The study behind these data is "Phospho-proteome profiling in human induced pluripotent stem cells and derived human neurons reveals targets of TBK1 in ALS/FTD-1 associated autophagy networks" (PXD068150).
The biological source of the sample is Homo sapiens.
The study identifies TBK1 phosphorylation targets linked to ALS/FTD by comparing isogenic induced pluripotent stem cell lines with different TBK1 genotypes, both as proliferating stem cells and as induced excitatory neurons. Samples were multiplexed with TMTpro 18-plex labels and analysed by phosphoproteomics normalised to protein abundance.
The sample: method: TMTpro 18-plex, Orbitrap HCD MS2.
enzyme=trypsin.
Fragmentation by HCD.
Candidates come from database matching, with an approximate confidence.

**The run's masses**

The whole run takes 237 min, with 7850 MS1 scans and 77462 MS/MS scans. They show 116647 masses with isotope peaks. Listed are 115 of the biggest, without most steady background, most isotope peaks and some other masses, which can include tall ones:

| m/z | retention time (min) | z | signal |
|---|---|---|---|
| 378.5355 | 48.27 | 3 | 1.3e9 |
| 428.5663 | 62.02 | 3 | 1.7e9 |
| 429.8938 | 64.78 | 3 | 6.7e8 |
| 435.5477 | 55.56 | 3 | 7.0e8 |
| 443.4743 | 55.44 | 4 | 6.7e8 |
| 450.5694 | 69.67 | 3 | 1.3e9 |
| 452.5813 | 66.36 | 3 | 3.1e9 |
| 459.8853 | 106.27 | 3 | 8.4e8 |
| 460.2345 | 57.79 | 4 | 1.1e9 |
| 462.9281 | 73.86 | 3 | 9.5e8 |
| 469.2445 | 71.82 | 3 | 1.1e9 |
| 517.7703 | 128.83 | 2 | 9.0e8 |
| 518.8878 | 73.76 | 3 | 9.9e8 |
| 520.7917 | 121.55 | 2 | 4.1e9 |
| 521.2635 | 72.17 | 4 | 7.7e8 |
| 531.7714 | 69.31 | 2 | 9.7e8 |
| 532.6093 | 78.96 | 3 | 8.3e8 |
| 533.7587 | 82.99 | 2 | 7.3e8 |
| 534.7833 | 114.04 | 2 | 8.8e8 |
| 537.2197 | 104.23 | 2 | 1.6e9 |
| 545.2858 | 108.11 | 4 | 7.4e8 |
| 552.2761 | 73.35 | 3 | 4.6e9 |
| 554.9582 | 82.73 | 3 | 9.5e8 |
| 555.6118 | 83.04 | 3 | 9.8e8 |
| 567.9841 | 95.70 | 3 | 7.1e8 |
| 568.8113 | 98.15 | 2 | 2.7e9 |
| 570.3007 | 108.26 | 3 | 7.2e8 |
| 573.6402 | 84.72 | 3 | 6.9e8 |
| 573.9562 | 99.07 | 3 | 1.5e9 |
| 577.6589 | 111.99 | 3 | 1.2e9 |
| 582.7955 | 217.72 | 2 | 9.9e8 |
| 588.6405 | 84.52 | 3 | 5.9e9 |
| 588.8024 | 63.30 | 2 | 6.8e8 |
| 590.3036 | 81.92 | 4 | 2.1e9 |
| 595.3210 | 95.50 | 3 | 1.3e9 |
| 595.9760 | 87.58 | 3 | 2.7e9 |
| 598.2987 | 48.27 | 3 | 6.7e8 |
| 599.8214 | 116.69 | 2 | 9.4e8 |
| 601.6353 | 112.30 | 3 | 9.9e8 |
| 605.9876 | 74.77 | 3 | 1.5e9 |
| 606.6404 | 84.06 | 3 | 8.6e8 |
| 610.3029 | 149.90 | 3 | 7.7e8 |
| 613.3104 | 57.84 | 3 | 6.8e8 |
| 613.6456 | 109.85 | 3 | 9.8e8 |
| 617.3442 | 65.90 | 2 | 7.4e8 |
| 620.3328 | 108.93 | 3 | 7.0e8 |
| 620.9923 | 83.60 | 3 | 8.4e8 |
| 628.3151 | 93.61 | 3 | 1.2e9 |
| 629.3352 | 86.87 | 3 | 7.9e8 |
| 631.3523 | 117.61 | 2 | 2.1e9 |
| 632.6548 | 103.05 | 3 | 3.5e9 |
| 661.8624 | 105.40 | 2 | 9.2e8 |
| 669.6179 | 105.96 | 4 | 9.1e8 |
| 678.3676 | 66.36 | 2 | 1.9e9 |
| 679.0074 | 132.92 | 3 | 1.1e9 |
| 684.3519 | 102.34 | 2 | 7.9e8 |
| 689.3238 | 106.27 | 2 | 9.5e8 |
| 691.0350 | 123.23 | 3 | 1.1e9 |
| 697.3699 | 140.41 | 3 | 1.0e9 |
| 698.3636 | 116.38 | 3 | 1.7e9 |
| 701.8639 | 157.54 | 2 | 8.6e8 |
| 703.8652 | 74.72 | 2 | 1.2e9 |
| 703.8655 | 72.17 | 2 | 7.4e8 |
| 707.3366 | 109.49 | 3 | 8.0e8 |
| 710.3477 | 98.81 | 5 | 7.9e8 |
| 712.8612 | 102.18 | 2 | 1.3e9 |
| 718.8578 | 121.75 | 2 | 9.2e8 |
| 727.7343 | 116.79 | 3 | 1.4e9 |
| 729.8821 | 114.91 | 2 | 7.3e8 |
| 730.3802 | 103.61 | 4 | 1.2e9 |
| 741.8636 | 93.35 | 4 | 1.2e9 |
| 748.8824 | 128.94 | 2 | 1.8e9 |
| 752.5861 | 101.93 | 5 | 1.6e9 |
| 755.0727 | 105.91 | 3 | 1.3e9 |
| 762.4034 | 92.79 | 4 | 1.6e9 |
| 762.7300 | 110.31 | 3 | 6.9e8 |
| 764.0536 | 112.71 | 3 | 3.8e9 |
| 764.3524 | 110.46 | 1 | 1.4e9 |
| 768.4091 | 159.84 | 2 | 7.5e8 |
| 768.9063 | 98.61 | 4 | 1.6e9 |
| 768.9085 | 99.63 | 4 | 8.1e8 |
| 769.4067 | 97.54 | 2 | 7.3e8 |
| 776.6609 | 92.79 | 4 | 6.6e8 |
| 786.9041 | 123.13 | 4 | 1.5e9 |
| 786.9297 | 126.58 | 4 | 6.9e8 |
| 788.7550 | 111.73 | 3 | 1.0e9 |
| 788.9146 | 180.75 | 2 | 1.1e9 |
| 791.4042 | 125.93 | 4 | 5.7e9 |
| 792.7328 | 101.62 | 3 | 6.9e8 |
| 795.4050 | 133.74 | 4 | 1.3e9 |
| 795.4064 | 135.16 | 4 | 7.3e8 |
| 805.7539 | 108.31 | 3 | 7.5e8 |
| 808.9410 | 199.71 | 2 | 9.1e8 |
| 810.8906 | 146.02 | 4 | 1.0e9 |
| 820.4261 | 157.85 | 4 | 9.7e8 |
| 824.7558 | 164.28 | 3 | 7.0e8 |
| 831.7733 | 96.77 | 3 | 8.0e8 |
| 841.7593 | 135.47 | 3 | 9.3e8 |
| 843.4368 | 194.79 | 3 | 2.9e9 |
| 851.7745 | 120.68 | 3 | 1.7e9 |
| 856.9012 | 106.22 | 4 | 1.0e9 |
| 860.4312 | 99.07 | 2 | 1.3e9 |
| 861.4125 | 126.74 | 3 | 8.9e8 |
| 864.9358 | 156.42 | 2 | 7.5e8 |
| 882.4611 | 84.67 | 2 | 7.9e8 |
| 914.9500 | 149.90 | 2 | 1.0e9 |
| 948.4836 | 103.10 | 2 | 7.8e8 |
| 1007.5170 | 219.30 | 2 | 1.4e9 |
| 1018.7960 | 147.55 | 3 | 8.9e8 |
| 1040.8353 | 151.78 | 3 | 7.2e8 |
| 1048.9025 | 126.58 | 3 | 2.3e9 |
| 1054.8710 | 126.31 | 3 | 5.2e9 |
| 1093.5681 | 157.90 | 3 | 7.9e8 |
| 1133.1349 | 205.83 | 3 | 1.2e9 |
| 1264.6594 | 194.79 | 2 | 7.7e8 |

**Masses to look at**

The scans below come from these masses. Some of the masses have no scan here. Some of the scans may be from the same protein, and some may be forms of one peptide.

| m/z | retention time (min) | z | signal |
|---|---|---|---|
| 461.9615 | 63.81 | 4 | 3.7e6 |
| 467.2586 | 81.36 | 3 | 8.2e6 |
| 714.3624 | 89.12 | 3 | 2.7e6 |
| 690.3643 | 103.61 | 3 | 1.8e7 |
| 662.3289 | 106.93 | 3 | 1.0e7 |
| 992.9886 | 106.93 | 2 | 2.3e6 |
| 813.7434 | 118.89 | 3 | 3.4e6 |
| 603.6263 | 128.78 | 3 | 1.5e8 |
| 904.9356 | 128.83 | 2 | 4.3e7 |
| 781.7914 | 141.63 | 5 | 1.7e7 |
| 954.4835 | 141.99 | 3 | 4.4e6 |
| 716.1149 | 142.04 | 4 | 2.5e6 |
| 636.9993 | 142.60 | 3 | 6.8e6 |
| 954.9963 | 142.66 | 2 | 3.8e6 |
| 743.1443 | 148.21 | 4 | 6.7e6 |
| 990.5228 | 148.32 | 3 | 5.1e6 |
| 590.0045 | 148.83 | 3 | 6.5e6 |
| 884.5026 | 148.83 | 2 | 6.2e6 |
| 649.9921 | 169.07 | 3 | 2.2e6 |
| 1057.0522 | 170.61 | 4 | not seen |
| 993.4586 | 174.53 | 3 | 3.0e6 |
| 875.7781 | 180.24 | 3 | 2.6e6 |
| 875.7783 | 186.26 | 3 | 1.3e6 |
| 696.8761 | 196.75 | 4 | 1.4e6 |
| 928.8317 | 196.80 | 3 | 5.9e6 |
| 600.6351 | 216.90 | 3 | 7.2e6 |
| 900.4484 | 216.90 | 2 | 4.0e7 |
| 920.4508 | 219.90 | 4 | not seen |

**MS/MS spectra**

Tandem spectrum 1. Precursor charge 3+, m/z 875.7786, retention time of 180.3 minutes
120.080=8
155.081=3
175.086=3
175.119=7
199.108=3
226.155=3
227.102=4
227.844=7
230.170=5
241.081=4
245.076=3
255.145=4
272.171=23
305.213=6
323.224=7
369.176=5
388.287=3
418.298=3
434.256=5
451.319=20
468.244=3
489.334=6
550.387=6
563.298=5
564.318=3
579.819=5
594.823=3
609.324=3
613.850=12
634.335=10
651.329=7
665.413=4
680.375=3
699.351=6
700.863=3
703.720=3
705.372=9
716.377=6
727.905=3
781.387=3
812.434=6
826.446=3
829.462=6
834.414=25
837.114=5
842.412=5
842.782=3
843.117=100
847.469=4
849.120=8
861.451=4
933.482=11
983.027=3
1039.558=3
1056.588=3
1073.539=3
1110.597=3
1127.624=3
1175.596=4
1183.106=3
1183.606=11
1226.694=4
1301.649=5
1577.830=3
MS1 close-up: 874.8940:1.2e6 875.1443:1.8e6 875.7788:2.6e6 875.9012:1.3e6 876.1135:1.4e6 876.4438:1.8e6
Peaks accounted for:
y1 175.12
y2 272.17
y7 716.38
y8 829.46
y10 1056.59
y11 1127.62
y11^2+ 564.32
y12 1226.69
y12^2+ 613.85
y14^2+ 727.91
b1 434.26
b2 563.30
b3 634.34
b4 705.37
b5 834.41
b6 933.48
y2-17 255.15
y7-17 699.35
y8-17 812.43
y10-17 1039.56
y11-17 1110.60
y17-98^2+ 847.47
y20-98^2+ 983.03
b8-98 1073.54
b10-98 1301.65
precursor-98^3+ 843.12
tag ion 305.21
Leading candidate: (+304.21)-EEAAEVAS(+79.97)LDVANIISGSGRPR [very strong]
Protein: HIRA-interacting protein 3 (HIRIP3, Q9BW71)

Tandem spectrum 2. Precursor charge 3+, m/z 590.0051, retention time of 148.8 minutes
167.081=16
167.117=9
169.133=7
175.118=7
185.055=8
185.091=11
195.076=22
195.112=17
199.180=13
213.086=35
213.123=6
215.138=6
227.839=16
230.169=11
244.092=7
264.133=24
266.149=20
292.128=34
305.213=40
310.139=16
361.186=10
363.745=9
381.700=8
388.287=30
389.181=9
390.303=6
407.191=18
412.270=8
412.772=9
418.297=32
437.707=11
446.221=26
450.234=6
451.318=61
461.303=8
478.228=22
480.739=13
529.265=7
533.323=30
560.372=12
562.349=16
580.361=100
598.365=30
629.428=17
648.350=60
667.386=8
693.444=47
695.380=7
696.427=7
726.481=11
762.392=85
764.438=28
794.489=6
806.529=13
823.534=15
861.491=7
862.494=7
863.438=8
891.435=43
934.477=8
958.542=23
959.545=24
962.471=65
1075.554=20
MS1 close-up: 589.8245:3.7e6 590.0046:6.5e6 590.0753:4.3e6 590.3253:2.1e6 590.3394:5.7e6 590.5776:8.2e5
Peaks accounted for:
y1 451.32
y2 580.36
y3 693.44
y4 806.53
b1 418.30
b2 533.32
b3 648.35
b4 762.39
b5 891.44
b6 962.47
b7 1075.55
y2-18 562.35
a1 390.30
a5 863.44
a6 934.48
int NE 244.09
tag ion 305.21
Leading candidate: (+304.21)-LDDNEALIEK(+304.21) [very strong]
Protein: Signal recognition particle subunit SRP54 (SRP54, P61011)

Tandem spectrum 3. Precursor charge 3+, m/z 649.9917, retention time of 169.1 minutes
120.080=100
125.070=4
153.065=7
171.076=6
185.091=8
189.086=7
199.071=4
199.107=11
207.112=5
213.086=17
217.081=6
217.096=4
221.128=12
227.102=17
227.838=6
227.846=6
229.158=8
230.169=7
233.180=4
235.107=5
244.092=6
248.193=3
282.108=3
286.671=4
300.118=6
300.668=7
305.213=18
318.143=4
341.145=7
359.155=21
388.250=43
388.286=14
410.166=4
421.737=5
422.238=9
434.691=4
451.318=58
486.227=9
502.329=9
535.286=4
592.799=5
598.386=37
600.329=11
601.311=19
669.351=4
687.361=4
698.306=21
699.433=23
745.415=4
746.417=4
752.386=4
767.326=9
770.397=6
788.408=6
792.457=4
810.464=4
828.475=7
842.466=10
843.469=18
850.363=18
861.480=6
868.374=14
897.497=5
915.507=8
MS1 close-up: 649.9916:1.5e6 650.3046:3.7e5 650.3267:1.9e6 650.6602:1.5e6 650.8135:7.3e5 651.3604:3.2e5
Peaks accounted for:
y1 451.32
y2 598.39
y3 699.43
y4 828.48
y5 915.51
b1 486.23
b3 698.31
y4-18 810.46
y5-18 897.50
b3-98 600.33
b4-98 687.36
b4-18 767.33
b5-98 788.41
b5-18 868.37
int ST-18 171.08
int PD-28 185.09
int ST 189.09
int SE-18 199.07
int FS-28 207.11
int PD 213.09
int SE 217.08
int FS-18 217.10
int FS 235.11
int PDS-18 282.11
int PDS 300.12
F immonium 120.08
tag ion 305.21
Leading candidate: (+304.21)-T(+79.97)PDSTFSETFK(+304.21) [very strong]
Protein: Grainyhead-like protein 1 homolog (GRHL1, Q9NZI5)

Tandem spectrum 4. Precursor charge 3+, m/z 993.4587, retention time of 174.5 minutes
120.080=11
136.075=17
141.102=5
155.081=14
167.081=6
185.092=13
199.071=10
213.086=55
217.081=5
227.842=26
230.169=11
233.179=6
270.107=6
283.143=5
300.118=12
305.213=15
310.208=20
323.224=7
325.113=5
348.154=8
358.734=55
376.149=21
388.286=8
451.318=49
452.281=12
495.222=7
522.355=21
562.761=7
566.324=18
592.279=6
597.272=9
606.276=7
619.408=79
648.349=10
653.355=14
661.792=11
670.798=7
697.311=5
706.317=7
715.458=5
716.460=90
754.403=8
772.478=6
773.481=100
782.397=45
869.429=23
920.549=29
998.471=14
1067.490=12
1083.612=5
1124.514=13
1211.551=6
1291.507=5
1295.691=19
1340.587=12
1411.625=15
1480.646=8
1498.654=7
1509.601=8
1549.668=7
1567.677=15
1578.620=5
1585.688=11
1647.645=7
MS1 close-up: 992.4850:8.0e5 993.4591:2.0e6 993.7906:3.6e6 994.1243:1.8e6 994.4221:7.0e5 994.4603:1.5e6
Peaks accounted for:
y1 451.32
y2 522.36
y3 619.41
y3^2+ 310.21
y4 716.46
y4^2+ 358.73
y5 773.48
y6 920.55
y7 1083.61
y9 1295.69
y9^2+ 648.35
b1 452.28
b2 566.32
b3 653.36
b4 782.40
b5 869.43
b6 998.47
b11 1509.60
b7-98 1067.49
b8-98 1124.51
b9-98 1211.55
b9-18 1291.51
b10-98 1340.59
b11-98 1411.63
b12-98 1498.65
b12-18 1578.62
b13-98 1585.69
a4 754.40
int GP 155.08
int SP-18 167.08
int SP 185.09
int SE-18 199.07
int PD 213.09
int SE 217.08
int SPD 300.12
int PDY 376.15
F immonium 120.08
Y immonium 136.08
tag ion 305.21
Leading candidate: (+304.21)-FNSESES(+79.97)GSEASSPDYFGPPAK(+304.21) [very strong]
Protein: HIRA-interacting protein 3 (HIRIP3, Q9BW71)

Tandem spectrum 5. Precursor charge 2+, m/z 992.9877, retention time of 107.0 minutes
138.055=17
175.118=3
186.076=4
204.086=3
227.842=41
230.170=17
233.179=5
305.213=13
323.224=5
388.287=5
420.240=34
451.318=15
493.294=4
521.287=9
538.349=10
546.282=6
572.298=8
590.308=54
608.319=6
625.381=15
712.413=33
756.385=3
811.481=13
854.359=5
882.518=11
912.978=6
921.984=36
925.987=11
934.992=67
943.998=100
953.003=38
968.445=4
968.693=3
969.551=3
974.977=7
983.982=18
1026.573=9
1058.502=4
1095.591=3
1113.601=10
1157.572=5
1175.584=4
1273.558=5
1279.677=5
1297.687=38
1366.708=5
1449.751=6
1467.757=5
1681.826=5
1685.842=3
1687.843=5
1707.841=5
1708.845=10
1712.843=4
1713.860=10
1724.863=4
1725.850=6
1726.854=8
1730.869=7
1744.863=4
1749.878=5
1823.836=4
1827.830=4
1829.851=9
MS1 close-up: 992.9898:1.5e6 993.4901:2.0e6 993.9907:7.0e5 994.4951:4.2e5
Peaks accounted for:
y1 451.32
y2 538.35
y3 625.38
y4 712.41
y5 811.48
y6 882.52
y7 969.55
y8 1026.57
y9 1113.60
y11 1297.69
b1 420.24
b2 521.29
b10 1273.56
y9-18 1095.59
y11-18 1279.68
y12-98 1366.71
y13-98 1467.76
b3-98 590.31
b5-18 854.36
b10-98 1175.58
a2 493.29
precursor-98^2+ 944.00
precursor-18^2+ 983.98
tag ion 305.21
Leading candidate: (+304.21)-DTS(+79.97)PSSGSAVSSSK(+304.21) [strong] or (+304.21)-DTSPS(+79.97)SGSAVSSSK(+304.21) [very weak]
Protein: Periphilin-1 (PPHLN1, Q8NEY8)

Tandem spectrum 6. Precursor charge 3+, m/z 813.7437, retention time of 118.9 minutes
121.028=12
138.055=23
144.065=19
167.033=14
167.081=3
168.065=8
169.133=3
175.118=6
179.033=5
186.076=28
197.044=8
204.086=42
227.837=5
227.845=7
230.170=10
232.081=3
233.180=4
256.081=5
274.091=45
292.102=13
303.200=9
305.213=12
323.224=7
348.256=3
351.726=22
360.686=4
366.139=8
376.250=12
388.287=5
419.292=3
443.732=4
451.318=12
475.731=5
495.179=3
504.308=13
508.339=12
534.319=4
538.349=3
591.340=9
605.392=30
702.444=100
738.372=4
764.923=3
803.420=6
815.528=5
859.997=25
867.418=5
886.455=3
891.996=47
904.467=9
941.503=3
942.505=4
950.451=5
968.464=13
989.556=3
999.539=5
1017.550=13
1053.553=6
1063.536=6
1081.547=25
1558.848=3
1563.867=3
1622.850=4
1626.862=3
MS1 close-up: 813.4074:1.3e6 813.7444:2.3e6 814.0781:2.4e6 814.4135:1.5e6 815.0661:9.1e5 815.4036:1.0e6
Peaks accounted for:
y1 451.32
y2 508.34
y3 605.39
y3^2+ 303.20
y4 702.44
y4^2+ 351.73
y5 815.53
b1 376.25
b2 504.31
b3 591.34
b4 738.37
b5 867.42
b6 968.46
b7 1081.55
b5-64 803.42
b6-64 904.47
b6-18 950.45
b7-64 1017.55
b7-18 1063.54
a1 348.26
a7 1053.55
HexNAc fragment oxonium 138.06
HexNAc fragment oxonium 144.07
HexNAc-2H2O oxonium 168.07
HexNAc-H2O oxonium 186.08
HexNAc oxonium 204.09
NeuAc-H2O oxonium 274.09
NeuAc oxonium 292.10
HexHexNAc oxonium 366.14
Y0^2+ 892.00
tag ion 305.21
Leading candidate: (+304.21)-AQSM(+15.99)ETLPPGK(+304.21) with O-linked sugar of composition HexNAc1Hex1NeuAc1 (+656.228 Da); the site is not settled [strong]
Protein: Polypeptide N-acetylgalactosaminyltransferase 2 (GALNT2, Q10471)

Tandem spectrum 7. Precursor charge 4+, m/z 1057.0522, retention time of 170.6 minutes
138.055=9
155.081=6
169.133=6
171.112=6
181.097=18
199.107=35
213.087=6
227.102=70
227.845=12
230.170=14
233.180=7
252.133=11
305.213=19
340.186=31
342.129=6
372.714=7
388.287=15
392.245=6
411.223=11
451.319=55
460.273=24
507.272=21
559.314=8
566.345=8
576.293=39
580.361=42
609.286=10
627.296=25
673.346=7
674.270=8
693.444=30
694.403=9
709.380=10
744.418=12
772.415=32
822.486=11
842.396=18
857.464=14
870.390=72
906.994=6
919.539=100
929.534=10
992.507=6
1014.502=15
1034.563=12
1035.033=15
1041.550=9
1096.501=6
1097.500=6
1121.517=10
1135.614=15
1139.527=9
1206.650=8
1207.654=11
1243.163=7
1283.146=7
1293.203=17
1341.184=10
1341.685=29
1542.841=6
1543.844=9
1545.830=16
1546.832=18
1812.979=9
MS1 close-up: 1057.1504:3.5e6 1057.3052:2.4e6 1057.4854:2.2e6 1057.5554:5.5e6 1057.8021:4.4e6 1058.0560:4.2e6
Peaks accounted for:
y1 451.32
y2 580.36
y5 929.53
tag ion 305.21
Leading candidate: (+304.21)-VGAISC(+57.02)LAFHPHWPHLAVGSNDYYISVYSVEK(+304.21) [very weak] or (+304.21)-IHPTATHHITNEGVAASLPC(+57.02)VASGVPAPTITWT(+79.97)K(+304.21) via the M+2 peak [very weak] or (+304.21)-IHPTATHHITNEGVAASLPC(+57.02)VASGVPAPT(+79.97)ITWTK(+304.21) via the M+2 peak [very weak] or (+304.21)-IHPTATHHITNEGVAASLPC(+57.02)VASGVPAPTIT(+79.97)WTK(+304.21) via the M+2 peak [very weak]

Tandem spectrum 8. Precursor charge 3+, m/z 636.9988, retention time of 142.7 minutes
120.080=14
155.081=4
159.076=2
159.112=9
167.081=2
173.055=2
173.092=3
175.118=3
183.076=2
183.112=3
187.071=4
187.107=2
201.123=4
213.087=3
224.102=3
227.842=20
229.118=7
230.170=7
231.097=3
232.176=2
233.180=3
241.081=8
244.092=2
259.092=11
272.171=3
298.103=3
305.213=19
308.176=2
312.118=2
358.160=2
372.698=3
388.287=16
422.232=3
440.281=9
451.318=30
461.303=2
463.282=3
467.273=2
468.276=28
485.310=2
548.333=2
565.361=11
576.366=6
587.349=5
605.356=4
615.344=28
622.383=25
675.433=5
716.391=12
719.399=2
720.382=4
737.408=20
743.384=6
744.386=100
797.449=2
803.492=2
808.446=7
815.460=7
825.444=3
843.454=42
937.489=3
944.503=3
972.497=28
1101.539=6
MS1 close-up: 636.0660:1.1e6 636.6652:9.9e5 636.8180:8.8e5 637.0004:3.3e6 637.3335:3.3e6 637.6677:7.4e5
Peaks accounted for:
y1 451.32
y2 565.36
y3 622.38
y4 737.41
y5 808.45
y6 937.49
b1 468.28
b2 615.34
b3 744.39
b4 843.45
b5 972.50
b6 1101.54
y2-17 548.33
y3-17 605.36
y4-18 719.40
y4-17 720.38
b4-18 825.44
a1 440.28
a2 587.35
a3 716.39
a4 815.46
a5 944.50
int AD-28 159.08
int DG 173.06
int AD 187.07
int EV-28 201.12
int EV 229.12
int EE-28 231.10
int EE-18 241.08
int ADG 244.09
int EE 259.09
int EVE 358.16
F immonium 120.08
tag ion 305.21
Leading candidate: (+304.21)-YFEVEEADGNK(+304.21) [very strong]
Protein: Oxygen-dependent coproporphyrinogen-III oxidase, mitochondrial (CPOX, P36551)

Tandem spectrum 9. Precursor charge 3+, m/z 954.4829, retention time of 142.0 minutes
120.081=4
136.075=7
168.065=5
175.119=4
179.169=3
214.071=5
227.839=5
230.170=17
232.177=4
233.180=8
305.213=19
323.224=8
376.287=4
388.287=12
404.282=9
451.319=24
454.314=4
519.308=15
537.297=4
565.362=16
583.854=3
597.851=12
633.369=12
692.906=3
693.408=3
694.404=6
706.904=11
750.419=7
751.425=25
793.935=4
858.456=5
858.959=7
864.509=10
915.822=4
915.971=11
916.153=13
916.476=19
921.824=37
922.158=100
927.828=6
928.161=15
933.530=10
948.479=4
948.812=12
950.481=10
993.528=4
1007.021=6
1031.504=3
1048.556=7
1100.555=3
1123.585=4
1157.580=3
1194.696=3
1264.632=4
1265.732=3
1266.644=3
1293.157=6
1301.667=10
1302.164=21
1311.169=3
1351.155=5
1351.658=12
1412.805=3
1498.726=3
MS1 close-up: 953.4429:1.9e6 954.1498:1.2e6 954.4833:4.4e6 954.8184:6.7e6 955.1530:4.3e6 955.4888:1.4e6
Peaks accounted for:
y1 451.32
y2 565.36
y3 694.40
y4 751.43
y5 864.51
y6 1031.50
b1 404.28
b2 519.31
b5 1194.70
b5^2+ 597.85
b6 1265.73
b6^2+ 633.37
b7 1412.81
b7^2+ 706.90
b8^2+ 750.42
b9^2+ 793.94
b10^2+ 858.46
b11^2+ 915.97
y6-98 933.53
y7-98 1048.56
y9-98 1264.63
y10-98 1351.66
y11-98 1498.73
b12-98^2+ 950.48
b13-98^2+ 1007.02
a1 376.29
precursor-98^3+ 921.82
precursor-18^3+ 948.48
precursor-17^3+ 948.81
F immonium 120.08
tag ion 305.21
b10^2+ iso1 858.96
b11^2+ iso1 916.48
precursor-98^3+ iso1 922.16
Leading candidate: (+304.21)-VDK(+304.21)NEAFSSEDS(+79.97)LGENK(+304.21) [very strong]
Protein: N-acetyltransferase ESCO2 (ESCO2, Q56NI9)

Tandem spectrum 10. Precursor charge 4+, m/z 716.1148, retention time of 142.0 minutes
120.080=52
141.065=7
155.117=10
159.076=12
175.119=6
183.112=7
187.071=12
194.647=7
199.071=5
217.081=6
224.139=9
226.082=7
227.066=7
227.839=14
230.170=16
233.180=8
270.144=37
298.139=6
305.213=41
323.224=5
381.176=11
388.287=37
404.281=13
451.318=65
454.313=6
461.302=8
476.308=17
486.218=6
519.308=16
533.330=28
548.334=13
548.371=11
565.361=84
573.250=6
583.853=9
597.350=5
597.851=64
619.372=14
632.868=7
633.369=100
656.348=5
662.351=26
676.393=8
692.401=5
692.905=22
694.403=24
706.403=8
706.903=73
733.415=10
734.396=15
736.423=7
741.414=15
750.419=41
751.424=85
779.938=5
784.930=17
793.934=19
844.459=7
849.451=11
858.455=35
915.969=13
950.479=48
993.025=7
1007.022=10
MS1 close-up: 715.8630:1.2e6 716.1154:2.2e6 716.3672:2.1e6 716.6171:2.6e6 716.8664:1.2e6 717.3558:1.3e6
The same neutral mass as scan 9, in a different charge state and at about the same time. Recurring here: that scan's b8^2+, b9^2+, b10^2+, b11^2+, y1, y2, y3 and y4.
Peaks accounted for:
y1 451.32
y2 565.36
y3 694.40
y4 751.42
b1 404.28
b2 519.31
b3^2+ 476.31
b4^2+ 533.33
b5^2+ 597.85
b6^2+ 633.37
b7^2+ 706.90
b8^2+ 750.42
b9^2+ 793.93
b10^2+ 858.46
b11^2+ 915.97
y2-17 548.33
y3-18 676.39
y4-18 733.42
y4-17 734.40
b8-18^2+ 741.41
b9-18^2+ 784.93
b10-18^2+ 849.45
b12-98^2+ 950.48
b13-98^2+ 1007.02
int GE-28 159.08
int GE 187.07
int SE-18 199.07
int SE 217.08
F immonium 120.08
tag ion 305.21
Leading candidate: (+304.21)-VDK(+304.21)NEAFSSEDS(+79.97)LGENK(+304.21) [strong] or (+304.21)-VDK(+304.21)NEAFS(+79.97)SEDSLGENK(+304.21) [very weak]
Protein: N-acetyltransferase ESCO2 (ESCO2, Q56NI9)

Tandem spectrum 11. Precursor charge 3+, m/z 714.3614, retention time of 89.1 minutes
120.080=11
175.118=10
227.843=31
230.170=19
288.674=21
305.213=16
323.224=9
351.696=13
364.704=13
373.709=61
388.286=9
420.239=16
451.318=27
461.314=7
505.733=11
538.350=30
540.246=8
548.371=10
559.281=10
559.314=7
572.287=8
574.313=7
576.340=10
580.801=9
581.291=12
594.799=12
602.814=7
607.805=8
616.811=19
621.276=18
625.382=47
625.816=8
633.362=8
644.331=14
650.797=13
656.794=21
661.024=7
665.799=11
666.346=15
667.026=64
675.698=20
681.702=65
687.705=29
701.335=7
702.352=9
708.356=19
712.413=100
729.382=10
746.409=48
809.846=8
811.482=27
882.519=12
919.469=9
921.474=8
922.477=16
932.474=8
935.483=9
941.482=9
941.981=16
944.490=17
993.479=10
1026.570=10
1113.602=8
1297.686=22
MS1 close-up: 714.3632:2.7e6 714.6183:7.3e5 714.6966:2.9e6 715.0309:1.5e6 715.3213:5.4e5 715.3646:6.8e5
Against scan 5, the neutral mass is about 156.10 Da heavier. Shared peaks include scan 5's y2, y3, y4, y5, y6, y8, y9 and y11. Shifted by that mass: scan 5's b1 to 576.34 (b2 here).
Peaks accounted for:
y1 451.32
y2 538.35
y3 625.38
y4 712.41
y5 811.48
y6 882.52
y8 1026.57
y9 1113.60
y11 1297.69
b1 461.31
b2 576.34
b2^2+ 288.67
b10^2+ 665.80
b2-17 559.31
b4-98 746.41
b4-98^2+ 373.71
b6-18^2+ 505.73
b9-98^2+ 581.29
b9-18^2+ 621.28
b10-98^2+ 616.81
b10-18^2+ 656.79
b11-98^2+ 666.35
precursor-98^3+ 681.70
precursor-18^3+ 708.36
tag ion 305.21
Leading candidate: (+304.21)-RDTS(+79.97)PSSGSAVSSSK(+304.21) [strong]
Protein: Periphilin-1 (PPHLN1, Q8NEY8)

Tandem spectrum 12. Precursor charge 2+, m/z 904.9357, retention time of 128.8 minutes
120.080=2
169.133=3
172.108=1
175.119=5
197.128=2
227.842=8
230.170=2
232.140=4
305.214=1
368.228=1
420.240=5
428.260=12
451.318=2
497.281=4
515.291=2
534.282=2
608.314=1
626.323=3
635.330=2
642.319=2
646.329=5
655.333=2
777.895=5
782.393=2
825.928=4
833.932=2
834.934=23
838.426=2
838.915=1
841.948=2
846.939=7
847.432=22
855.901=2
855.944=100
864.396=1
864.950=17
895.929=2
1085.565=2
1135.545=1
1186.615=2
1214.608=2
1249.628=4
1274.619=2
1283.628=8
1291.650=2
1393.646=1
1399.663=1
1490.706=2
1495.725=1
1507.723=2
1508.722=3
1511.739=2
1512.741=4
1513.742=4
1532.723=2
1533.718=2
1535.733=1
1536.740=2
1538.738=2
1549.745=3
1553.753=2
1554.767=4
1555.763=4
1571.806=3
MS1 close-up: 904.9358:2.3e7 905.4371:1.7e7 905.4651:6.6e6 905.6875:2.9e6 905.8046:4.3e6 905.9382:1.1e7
Peaks accounted for:
y1 175.12
y2 232.14
y4 428.26
b1 420.24
b2 534.28
b3 635.33
b4 782.39
b6 1085.57
b7 1214.61
y5-98 497.28
y6-98 626.32
y11-98 1291.65
y11-98^2+ 646.33
b8-98 1283.63
b8-98^2+ 642.32
a7 1186.62
precursor-98^2+ 855.94
precursor-18^2+ 895.93
int PV-28 169.13
int PV 197.13
F immonium 120.08
tag ion 305.21
Leading candidate: (+304.21)-DNTFFRES(+79.97)PVGR [very strong]
Protein: Periphilin-1 (PPHLN1, Q8NEY8)

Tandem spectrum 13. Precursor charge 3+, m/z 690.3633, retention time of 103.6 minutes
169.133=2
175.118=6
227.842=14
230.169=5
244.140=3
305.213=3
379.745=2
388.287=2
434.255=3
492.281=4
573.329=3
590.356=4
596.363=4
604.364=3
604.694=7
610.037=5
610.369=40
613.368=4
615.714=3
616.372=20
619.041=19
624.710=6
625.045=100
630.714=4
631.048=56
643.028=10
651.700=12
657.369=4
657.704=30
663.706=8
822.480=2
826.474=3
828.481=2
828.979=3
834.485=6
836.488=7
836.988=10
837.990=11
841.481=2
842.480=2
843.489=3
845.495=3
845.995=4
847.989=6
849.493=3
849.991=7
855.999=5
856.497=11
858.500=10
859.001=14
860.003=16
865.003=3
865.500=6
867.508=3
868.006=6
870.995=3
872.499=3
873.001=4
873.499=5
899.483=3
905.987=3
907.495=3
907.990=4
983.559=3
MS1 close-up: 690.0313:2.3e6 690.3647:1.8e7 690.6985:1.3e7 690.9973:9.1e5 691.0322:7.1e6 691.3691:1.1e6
Peaks accounted for:
y1 175.12
b1 434.26
b2 590.36
y2-98 244.14
b2-17 573.33
b6-98 983.56
b6-98^2+ 492.28
precursor-98^3+ 657.70
tag ion 305.21
Leading candidate: (+304.21)-ERPVQS(+79.97)LK(+304.21)TS(+79.97)R [moderate] or (+304.21)-ERPVQS(+79.97)LK(+304.21)T(+79.97)SR [very weak] or (+304.21)-ERPVQSLK(+304.21)T(+79.97)S(+79.97)R [very weak]
Protein: Periphilin-1 (PPHLN1, Q8NEY8)

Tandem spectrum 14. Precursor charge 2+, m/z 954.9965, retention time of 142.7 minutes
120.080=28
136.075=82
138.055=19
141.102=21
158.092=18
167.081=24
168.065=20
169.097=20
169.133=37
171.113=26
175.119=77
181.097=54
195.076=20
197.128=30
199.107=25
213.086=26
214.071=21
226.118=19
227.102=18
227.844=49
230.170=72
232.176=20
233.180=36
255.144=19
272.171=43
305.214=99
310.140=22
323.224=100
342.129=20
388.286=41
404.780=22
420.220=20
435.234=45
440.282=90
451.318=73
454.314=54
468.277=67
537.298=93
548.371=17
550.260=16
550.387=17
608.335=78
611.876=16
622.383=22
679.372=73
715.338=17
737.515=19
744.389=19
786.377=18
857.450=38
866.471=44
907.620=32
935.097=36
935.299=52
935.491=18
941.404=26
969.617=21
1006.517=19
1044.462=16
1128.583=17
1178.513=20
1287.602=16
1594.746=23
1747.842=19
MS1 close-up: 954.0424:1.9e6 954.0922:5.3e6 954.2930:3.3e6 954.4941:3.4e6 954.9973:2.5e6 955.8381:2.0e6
The same neutral mass as scan 8, in a different charge state and at about the same time. Recurring here: that scan's b1, b3, y1 and y3.
Peaks accounted for:
y1 451.32
y3 622.38
b1 468.28
b3 744.39
b8 1287.60
a1 440.28
F immonium 120.08
Y immonium 136.08
tag ion 305.21
Leading candidate: (+304.21)-YFEVEEADGNK(+304.21) [weak]
Protein: Oxygen-dependent coproporphyrinogen-III oxidase, mitochondrial (CPOX, P36551), if the peptide is right

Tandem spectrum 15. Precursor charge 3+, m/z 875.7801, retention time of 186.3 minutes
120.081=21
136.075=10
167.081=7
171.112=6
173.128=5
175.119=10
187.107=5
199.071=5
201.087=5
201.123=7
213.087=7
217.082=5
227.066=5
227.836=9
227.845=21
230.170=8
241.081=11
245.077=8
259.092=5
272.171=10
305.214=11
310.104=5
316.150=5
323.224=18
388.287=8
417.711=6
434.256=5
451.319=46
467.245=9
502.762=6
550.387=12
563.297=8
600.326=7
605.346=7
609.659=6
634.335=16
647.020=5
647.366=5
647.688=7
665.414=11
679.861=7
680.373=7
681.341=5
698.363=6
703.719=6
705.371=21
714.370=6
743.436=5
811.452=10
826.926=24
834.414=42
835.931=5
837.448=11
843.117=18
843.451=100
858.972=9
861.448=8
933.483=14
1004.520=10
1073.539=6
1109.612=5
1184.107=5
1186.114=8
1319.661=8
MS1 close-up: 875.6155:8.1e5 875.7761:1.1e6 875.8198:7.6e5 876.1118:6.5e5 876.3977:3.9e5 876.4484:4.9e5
Same precursor as scan 1, but 6 min later. A modification may sit on another residue here, which would move the fragments between the two sites. The peaks in common include scan 1's b1, b2, b3, b4, b5, b6, y1 and y2.
Peaks accounted for:
y1 175.12
y2 272.17
b1 434.26
b2 563.30
b3 634.34
b4 705.37
b5 834.41
b6 933.48
b7 1004.52
b10 1319.66
y7-98 698.36
y8-98 811.45
y11-98 1109.61
b8-18 1073.54
precursor-98^3+ 843.12
int SLD 316.15
tag ion 305.21
Leading candidate: (+304.21)-EEAAEVASLDVANIISGS(+79.97)GRPR [weak] or (+304.21)-EEAAEVASLDVANIIS(+79.97)GSGRPR [weak]
Protein: HIRA-interacting protein 3 (HIRIP3, Q9BW71)

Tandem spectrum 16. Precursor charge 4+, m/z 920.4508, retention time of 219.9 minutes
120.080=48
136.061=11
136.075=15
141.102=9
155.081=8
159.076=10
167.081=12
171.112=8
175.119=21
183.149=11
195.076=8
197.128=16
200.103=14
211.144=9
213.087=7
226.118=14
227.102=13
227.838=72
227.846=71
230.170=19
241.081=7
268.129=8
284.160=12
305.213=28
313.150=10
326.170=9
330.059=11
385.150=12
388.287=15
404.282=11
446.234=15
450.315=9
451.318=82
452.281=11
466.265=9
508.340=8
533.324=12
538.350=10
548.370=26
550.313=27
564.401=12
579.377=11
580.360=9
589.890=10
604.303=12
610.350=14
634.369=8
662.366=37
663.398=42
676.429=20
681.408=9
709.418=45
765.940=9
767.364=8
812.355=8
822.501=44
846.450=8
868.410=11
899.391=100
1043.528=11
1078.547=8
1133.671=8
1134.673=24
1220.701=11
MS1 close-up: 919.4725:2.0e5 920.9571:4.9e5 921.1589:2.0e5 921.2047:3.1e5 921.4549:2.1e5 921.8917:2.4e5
Peaks accounted for: nothing assigned
Leading candidate: unknown

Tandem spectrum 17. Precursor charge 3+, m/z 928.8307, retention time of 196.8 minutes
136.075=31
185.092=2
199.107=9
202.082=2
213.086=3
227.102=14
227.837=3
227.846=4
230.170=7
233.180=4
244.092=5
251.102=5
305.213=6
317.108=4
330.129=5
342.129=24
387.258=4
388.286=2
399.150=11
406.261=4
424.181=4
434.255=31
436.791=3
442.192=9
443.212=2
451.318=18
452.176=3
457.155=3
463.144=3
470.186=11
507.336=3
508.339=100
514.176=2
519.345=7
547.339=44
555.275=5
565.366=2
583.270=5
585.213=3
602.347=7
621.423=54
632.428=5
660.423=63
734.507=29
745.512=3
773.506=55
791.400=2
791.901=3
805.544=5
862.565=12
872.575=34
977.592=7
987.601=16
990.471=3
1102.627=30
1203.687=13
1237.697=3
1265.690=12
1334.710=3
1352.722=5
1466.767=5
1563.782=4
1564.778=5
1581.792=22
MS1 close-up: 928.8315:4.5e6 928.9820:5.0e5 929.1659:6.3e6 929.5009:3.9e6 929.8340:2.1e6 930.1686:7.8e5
Peaks accounted for:
y1 451.32
y2 508.34
y3 621.42
y4 734.51
y5 805.54
y6 862.57
y7 977.59
y9 1203.69
y9^2+ 602.35
b1 434.26
b2 547.34
b3 660.42
b4 773.51
b5 872.58
b6 987.60
b7 1102.63
b8 1265.69
b9 1352.72
b10 1466.77
b11 1581.79
b9-18 1334.71
b11-18 1563.78
b11-17 1564.78
a1 406.26
a2 519.35
a3 632.43
a4 745.51
a8 1237.70
int DP-28 185.09
int PE-28 199.11
int SN 202.08
int DP 213.09
int PE 227.10
int DGA 244.09
int YS 251.10
int SND 317.11
int VDD 330.13
int DPE 342.13
int PEDG 399.15
int LVDD 443.21
int DPED 457.16
int PEDGA 470.19
int PEDGAL 583.27
Y immonium 136.08
tag ion 305.21
Leading candidate: (+304.21)-EIILVDDYSNDPEDGALLGK(+304.21) [very strong]
Protein: Polypeptide N-acetylgalactosaminyltransferase 2 (GALNT2, Q10471)

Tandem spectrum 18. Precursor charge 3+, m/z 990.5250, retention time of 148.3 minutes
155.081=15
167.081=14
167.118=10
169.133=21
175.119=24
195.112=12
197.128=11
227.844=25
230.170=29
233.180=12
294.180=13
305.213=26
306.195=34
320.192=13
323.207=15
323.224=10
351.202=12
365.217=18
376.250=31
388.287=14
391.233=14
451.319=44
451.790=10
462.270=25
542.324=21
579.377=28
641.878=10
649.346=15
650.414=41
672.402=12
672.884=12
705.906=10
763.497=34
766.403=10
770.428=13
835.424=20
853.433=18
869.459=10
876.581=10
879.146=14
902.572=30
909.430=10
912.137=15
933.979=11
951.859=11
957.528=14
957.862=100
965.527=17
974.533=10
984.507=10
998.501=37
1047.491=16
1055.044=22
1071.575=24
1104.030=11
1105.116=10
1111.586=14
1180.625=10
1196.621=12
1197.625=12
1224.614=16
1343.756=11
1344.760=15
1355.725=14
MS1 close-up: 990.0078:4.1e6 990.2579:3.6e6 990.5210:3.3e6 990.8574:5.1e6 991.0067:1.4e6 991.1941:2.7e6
Peaks accounted for:
y1 451.32
y2 579.38
y3 650.41
y4 763.50
y5 876.58
b6^2+ 641.88
b7^2+ 705.91
b8^2+ 770.43
b12^2+ 1047.49
b13^2+ 1104.03
b10-98^2+ 869.46
b11-98^2+ 933.98
b12-98^2+ 998.50
b13-98^2+ 1055.04
b14-98^2+ 1111.59
precursor-98^3+ 957.86
tag ion 305.21
Leading candidate: (+304.21)-SLK(+304.21)ESEQES(+79.97)EEEILAQK(+304.21) [very strong]
Protein: HIRA-interacting protein 3 (HIRIP3, Q9BW71)

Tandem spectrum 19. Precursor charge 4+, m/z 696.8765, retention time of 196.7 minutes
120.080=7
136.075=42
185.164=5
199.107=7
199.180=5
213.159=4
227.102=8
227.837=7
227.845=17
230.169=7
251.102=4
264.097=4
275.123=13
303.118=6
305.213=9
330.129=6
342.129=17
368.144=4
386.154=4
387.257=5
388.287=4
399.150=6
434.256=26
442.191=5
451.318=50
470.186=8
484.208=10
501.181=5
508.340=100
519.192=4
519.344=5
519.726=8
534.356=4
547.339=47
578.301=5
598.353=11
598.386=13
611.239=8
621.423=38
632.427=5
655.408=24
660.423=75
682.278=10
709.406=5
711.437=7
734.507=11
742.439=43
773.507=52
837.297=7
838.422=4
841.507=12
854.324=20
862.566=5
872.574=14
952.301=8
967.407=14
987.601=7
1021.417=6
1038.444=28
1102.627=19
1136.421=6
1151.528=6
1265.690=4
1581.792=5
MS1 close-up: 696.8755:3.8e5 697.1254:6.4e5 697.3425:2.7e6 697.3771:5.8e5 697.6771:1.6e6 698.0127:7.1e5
The same neutral mass as scan 17, in a different charge state and at about the same time. The peaks in common include scan 17's b7, b8, b11, y1, y2, y3, y4 and y6.
Peaks accounted for:
y1 451.32
y2 508.34
y3 621.42
y4 734.51
y6 862.57
b1 434.26
b2 547.34
b3 660.42
b4 773.51
b5 872.57
b6 987.60
b7 1102.63
b8 1265.69
b11 1581.79
a2 519.34
a3 632.43
int LV-28 185.16
int PE-28 199.11
int LV 213.16
int PE 227.10
int YS 251.10
int VDD 330.13
int DPE 342.13
int PEDG 399.15
int PEDGA 470.19
Y immonium 136.08
tag ion 305.21
Leading candidate: (+304.21)-EIILVDDYSNDPEDGALLGK(+304.21) [very strong]
Protein: Polypeptide N-acetylgalactosaminyltransferase 2 (GALNT2, Q10471)

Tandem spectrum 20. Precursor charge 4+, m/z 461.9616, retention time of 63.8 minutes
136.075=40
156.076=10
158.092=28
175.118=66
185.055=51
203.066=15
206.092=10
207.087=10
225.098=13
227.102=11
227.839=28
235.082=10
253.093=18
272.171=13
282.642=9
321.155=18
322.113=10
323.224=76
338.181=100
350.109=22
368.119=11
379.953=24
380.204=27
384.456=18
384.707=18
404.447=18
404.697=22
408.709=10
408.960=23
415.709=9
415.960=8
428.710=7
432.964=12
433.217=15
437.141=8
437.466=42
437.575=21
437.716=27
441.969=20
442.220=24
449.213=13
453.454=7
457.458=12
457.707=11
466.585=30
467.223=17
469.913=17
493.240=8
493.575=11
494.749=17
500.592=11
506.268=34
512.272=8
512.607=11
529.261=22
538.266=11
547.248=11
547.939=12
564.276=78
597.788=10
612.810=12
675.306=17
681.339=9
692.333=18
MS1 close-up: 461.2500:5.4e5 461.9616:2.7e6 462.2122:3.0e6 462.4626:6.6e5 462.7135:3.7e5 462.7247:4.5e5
Peaks accounted for:
y1 175.12
y2 338.18
y3 467.22
y4 564.28
y4^2+ 282.64
y5 692.33
y1-17 158.09
y2-17 321.16
y3-18 449.21
y4-17 547.25
y5-17 675.31
y8-98^2+ 494.75
y9-98^2+ 538.27
precursor-98^4+ 437.47
precursor-18^4+ 457.46
precursor-17^4+ 457.71
Y immonium 136.08
precursor-98^4+ iso1 437.72
Leading candidate: (+304.21)-DDHSAS(+79.97)RQPEYR [weak] or (+304.21)-DDHS(+79.97)ASRQPEYR [weak]
Protein: Periphilin-1 (PPHLN1, Q8NEY8)

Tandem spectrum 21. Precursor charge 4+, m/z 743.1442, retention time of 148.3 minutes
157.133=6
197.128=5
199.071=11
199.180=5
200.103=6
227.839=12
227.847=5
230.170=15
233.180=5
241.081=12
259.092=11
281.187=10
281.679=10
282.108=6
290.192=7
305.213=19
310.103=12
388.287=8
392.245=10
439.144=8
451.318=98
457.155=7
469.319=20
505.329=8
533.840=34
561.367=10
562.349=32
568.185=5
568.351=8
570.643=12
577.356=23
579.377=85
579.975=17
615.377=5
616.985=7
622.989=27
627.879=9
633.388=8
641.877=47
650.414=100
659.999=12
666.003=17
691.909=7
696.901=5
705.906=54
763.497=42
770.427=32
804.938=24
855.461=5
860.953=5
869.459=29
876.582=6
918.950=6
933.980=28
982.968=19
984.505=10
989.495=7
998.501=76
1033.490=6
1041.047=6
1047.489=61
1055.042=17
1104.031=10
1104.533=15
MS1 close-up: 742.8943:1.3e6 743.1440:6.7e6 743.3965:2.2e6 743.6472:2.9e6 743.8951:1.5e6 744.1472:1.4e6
The same neutral mass as scan 18, at another charge and at about the same time. The peaks in common include that scan's b8^2+, b12^2+, b13^2+, y1, y2, y3, y4 and y5.
Peaks accounted for:
y1 451.32
y2 579.38
y2^2+ 290.19
y3 650.41
y4 763.50
y5 876.58
b1 392.25
b2 505.33
b3^2+ 469.32
b4^2+ 533.84
b5^2+ 577.36
b6^2+ 641.88
b7^2+ 705.91
b8^2+ 770.43
b11^2+ 982.97
b12^2+ 1047.49
b13^2+ 1104.03
y2-18 561.37
y2-17 562.35
y2-17^2+ 281.68
y3-17 633.39
b5-18^2+ 568.35
b7-18^2+ 696.90
b9-98^2+ 804.94
b10-98^2+ 869.46
b11-98^2+ 933.98
b12-98^2+ 998.50
b13-98^2+ 1055.04
int AQ 200.10
int EE-18 241.08
int EE 259.09
tag ion 305.21
b13^2+ iso1 1104.53
Leading candidate: (+304.21)-SLK(+304.21)ESEQES(+79.97)EEEILAQK(+304.21) [very strong]
Protein: HIRA-interacting protein 3 (HIRIP3, Q9BW71)

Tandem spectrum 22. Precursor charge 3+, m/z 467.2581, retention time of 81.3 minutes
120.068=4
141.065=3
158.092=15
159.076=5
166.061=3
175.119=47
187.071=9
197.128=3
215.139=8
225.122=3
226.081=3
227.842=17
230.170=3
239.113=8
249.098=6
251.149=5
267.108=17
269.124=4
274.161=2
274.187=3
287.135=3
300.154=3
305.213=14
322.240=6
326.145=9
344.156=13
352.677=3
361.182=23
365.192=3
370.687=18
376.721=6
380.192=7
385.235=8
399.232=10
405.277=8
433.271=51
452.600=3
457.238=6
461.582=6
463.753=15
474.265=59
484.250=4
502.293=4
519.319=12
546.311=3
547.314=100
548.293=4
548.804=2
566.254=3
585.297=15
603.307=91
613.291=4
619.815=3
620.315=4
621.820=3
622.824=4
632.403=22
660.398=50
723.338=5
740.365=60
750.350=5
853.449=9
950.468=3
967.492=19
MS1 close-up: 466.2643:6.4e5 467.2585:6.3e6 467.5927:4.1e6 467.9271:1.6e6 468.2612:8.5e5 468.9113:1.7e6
Peaks accounted for:
y1 175.12
y3 361.18
y4 474.27
y5 603.31
y6 740.37
y6^2+ 370.69
y7 853.45
y8 967.49
y8^2+ 484.25
b1 433.27
b2 547.31
b3 660.40
b4^2+ 399.23
b5^2+ 463.75
b7^2+ 548.80
y1-17 158.09
y2-17 287.14
y3-17 344.16
y4-17 457.24
y5-18 585.30
y6-17 723.34
y8-17 950.47
a1 405.28
a2 519.32
a3 632.40
precursor-17^3+ 461.58
int GE-28 159.08
int GE 187.07
int HE-28 239.11
int HE-18 249.10
int LH 251.15
int HE 267.11
int EIG 300.15
int NLH 365.19
int LHE 380.19
tag ion 305.21
Leading candidate: (+304.21)-QNLHEIGER [very strong]
Protein: a variant or close relative of Periphilin-1 (PPHLN1, Q8NEY8)

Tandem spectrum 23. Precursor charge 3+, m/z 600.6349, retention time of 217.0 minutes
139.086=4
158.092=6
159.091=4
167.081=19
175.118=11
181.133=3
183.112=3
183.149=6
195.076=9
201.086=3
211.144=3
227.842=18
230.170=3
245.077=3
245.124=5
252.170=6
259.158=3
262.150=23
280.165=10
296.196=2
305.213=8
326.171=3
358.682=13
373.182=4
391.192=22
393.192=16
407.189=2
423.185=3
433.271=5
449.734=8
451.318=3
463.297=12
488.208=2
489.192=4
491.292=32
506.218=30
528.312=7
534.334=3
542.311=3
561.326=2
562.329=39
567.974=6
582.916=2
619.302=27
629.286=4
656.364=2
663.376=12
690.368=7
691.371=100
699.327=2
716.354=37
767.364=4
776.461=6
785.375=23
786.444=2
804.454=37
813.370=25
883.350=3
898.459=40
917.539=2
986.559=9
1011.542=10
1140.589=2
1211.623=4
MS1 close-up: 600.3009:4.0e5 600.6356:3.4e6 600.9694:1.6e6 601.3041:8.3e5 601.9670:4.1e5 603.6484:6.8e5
Peaks accounted for:
y1 175.12
y2 262.15
y3 391.19
y4 506.22
y5 619.30
y6 716.35
y6^2+ 358.68
y7 883.35
b1 491.29
b2 562.33
b3 691.37
b4 804.45
b5 917.54
y1-17 158.09
y2-17 245.12
y3-18 373.18
y4-18 488.21
y4-17 489.19
y6-17 699.33
y7-98 785.38
y7-98^2+ 393.19
y8-98 898.46
y8-98^2+ 449.73
y9-98 1011.54
y10-98 1140.59
y11-98 1211.62
b4-18 786.44
b6-98 986.56
a1 463.30
a2 534.33
a3 663.38
a4 776.46
precursor-98^3+ 567.97
int PL-28 183.15
int AE 201.09
int PL 211.14
int DE 245.08
int PLD 326.17
W immonium 159.09
tag ion 305.21
Leading candidate: (+304.21)-WAELLS(+79.97)PLDESR [very strong]
Protein: Proline-rich protein 36 (PRR36, Q9H6K5)

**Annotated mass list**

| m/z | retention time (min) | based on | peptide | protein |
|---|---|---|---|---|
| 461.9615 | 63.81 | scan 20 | (+304.21)-DDHSAS(+79.97)RQPEYR (site uncertain) | PPHLN1 |
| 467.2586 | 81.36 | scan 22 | (+304.21)-QNLHEIGER | a variant or close relative of PPHLN1 |
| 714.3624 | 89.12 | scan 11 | (+304.21)-RDTS(+79.97)PSSGSAVSSSK(+304.21) | PPHLN1 |
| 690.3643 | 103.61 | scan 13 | (+304.21)-ERPVQS(+79.97)LK(+304.21)TS(+79.97)R (site uncertain) | PPHLN1 |
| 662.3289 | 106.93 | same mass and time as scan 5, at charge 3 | (+304.21)-DTS(+79.97)PSSGSAVSSSK(+304.21) (site uncertain) | PPHLN1 |
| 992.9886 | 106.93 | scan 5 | (+304.21)-DTS(+79.97)PSSGSAVSSSK(+304.21) (site uncertain) | PPHLN1 |
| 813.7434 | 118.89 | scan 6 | (+304.21)-AQSM(+15.99)ETLPPGK(+304.21), carrying O-linked sugar of composition HexNAc1Hex1NeuAc1 (+656.228 Da) at an undetermined site | GALNT2 |
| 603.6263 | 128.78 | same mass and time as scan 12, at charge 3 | (+304.21)-DNTFFRES(+79.97)PVGR | PPHLN1 |
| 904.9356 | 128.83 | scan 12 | (+304.21)-DNTFFRES(+79.97)PVGR | PPHLN1 |
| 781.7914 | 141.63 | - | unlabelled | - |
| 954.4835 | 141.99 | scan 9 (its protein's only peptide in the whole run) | (+304.21)-VDK(+304.21)NEAFSSEDS(+79.97)LGENK(+304.21) | ESCO2 (rests on one peptide) |
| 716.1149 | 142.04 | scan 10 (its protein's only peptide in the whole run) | (+304.21)-VDK(+304.21)NEAFSSEDS(+79.97)LGENK(+304.21) (site uncertain) | ESCO2 (rests on one peptide) |
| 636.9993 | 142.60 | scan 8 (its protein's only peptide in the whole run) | (+304.21)-YFEVEEADGNK(+304.21) | CPOX (rests on one peptide) |
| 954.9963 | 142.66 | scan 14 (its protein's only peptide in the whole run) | (+304.21)-YFEVEEADGNK(+304.21) (uncertain) | CPOX, if the peptide is right (rests on one peptide) |
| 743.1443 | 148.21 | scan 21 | (+304.21)-SLK(+304.21)ESEQES(+79.97)EEEILAQK(+304.21) | HIRIP3 |
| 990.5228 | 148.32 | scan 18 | (+304.21)-SLK(+304.21)ESEQES(+79.97)EEEILAQK(+304.21) | HIRIP3 |
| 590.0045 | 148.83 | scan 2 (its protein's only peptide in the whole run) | (+304.21)-LDDNEALIEK(+304.21) | SRP54 (rests on one peptide) |
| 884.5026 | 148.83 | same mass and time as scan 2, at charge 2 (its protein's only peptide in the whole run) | (+304.21)-LDDNEALIEK(+304.21) | SRP54 (rests on one peptide) |
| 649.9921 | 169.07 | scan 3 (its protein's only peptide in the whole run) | (+304.21)-T(+79.97)PDSTFSETFK(+304.21) | GRHL1 (rests on one peptide) |
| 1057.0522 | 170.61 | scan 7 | (+304.21)-VGAISC(+57.02)LAFHPHWPHLAVGSNDYYISVYSVEK(+304.21) (only a guess) | - |
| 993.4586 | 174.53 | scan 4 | (+304.21)-FNSESES(+79.97)GSEASSPDYFGPPAK(+304.21) | HIRIP3 |
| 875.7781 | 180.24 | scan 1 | (+304.21)-EEAAEVAS(+79.97)LDVANIISGSGRPR | HIRIP3 |
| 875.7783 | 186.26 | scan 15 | (+304.21)-EEAAEVASLDVANIISGS(+79.97)GRPR (site uncertain) | HIRIP3 |
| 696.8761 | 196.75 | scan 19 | (+304.21)-EIILVDDYSNDPEDGALLGK(+304.21) | GALNT2 |
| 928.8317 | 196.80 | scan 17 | (+304.21)-EIILVDDYSNDPEDGALLGK(+304.21) | GALNT2 |
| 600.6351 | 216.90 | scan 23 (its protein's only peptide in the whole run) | (+304.21)-WAELLS(+79.97)PLDESR | PRR36 (rests on one peptide) |
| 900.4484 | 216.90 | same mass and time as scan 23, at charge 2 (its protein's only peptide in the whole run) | (+304.21)-WAELLS(+79.97)PLDESR | PRR36 (rests on one peptide) |
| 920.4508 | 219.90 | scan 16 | unlabelled | - |

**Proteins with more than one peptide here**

- Scans 1, 4, 15, 18 and 21: 3 peptides of HIRA-interacting protein 3 (HIRIP3, Q9BW71). These scans cover residues 96-117, 219-235 and 485-506 of its 556 residues.
- Scans 5, 11, 12, 13, 20 and 22: 6 peptides of Periphilin-1 (PPHLN1, Q8NEY8) or of its close relatives.
- Scans 6, 17 and 19: 2 peptides of Polypeptide N-acetylgalactosaminyltransferase 2 (GALNT2, Q10471). These scans cover residues 65-75 and 170-189 of its 571 residues.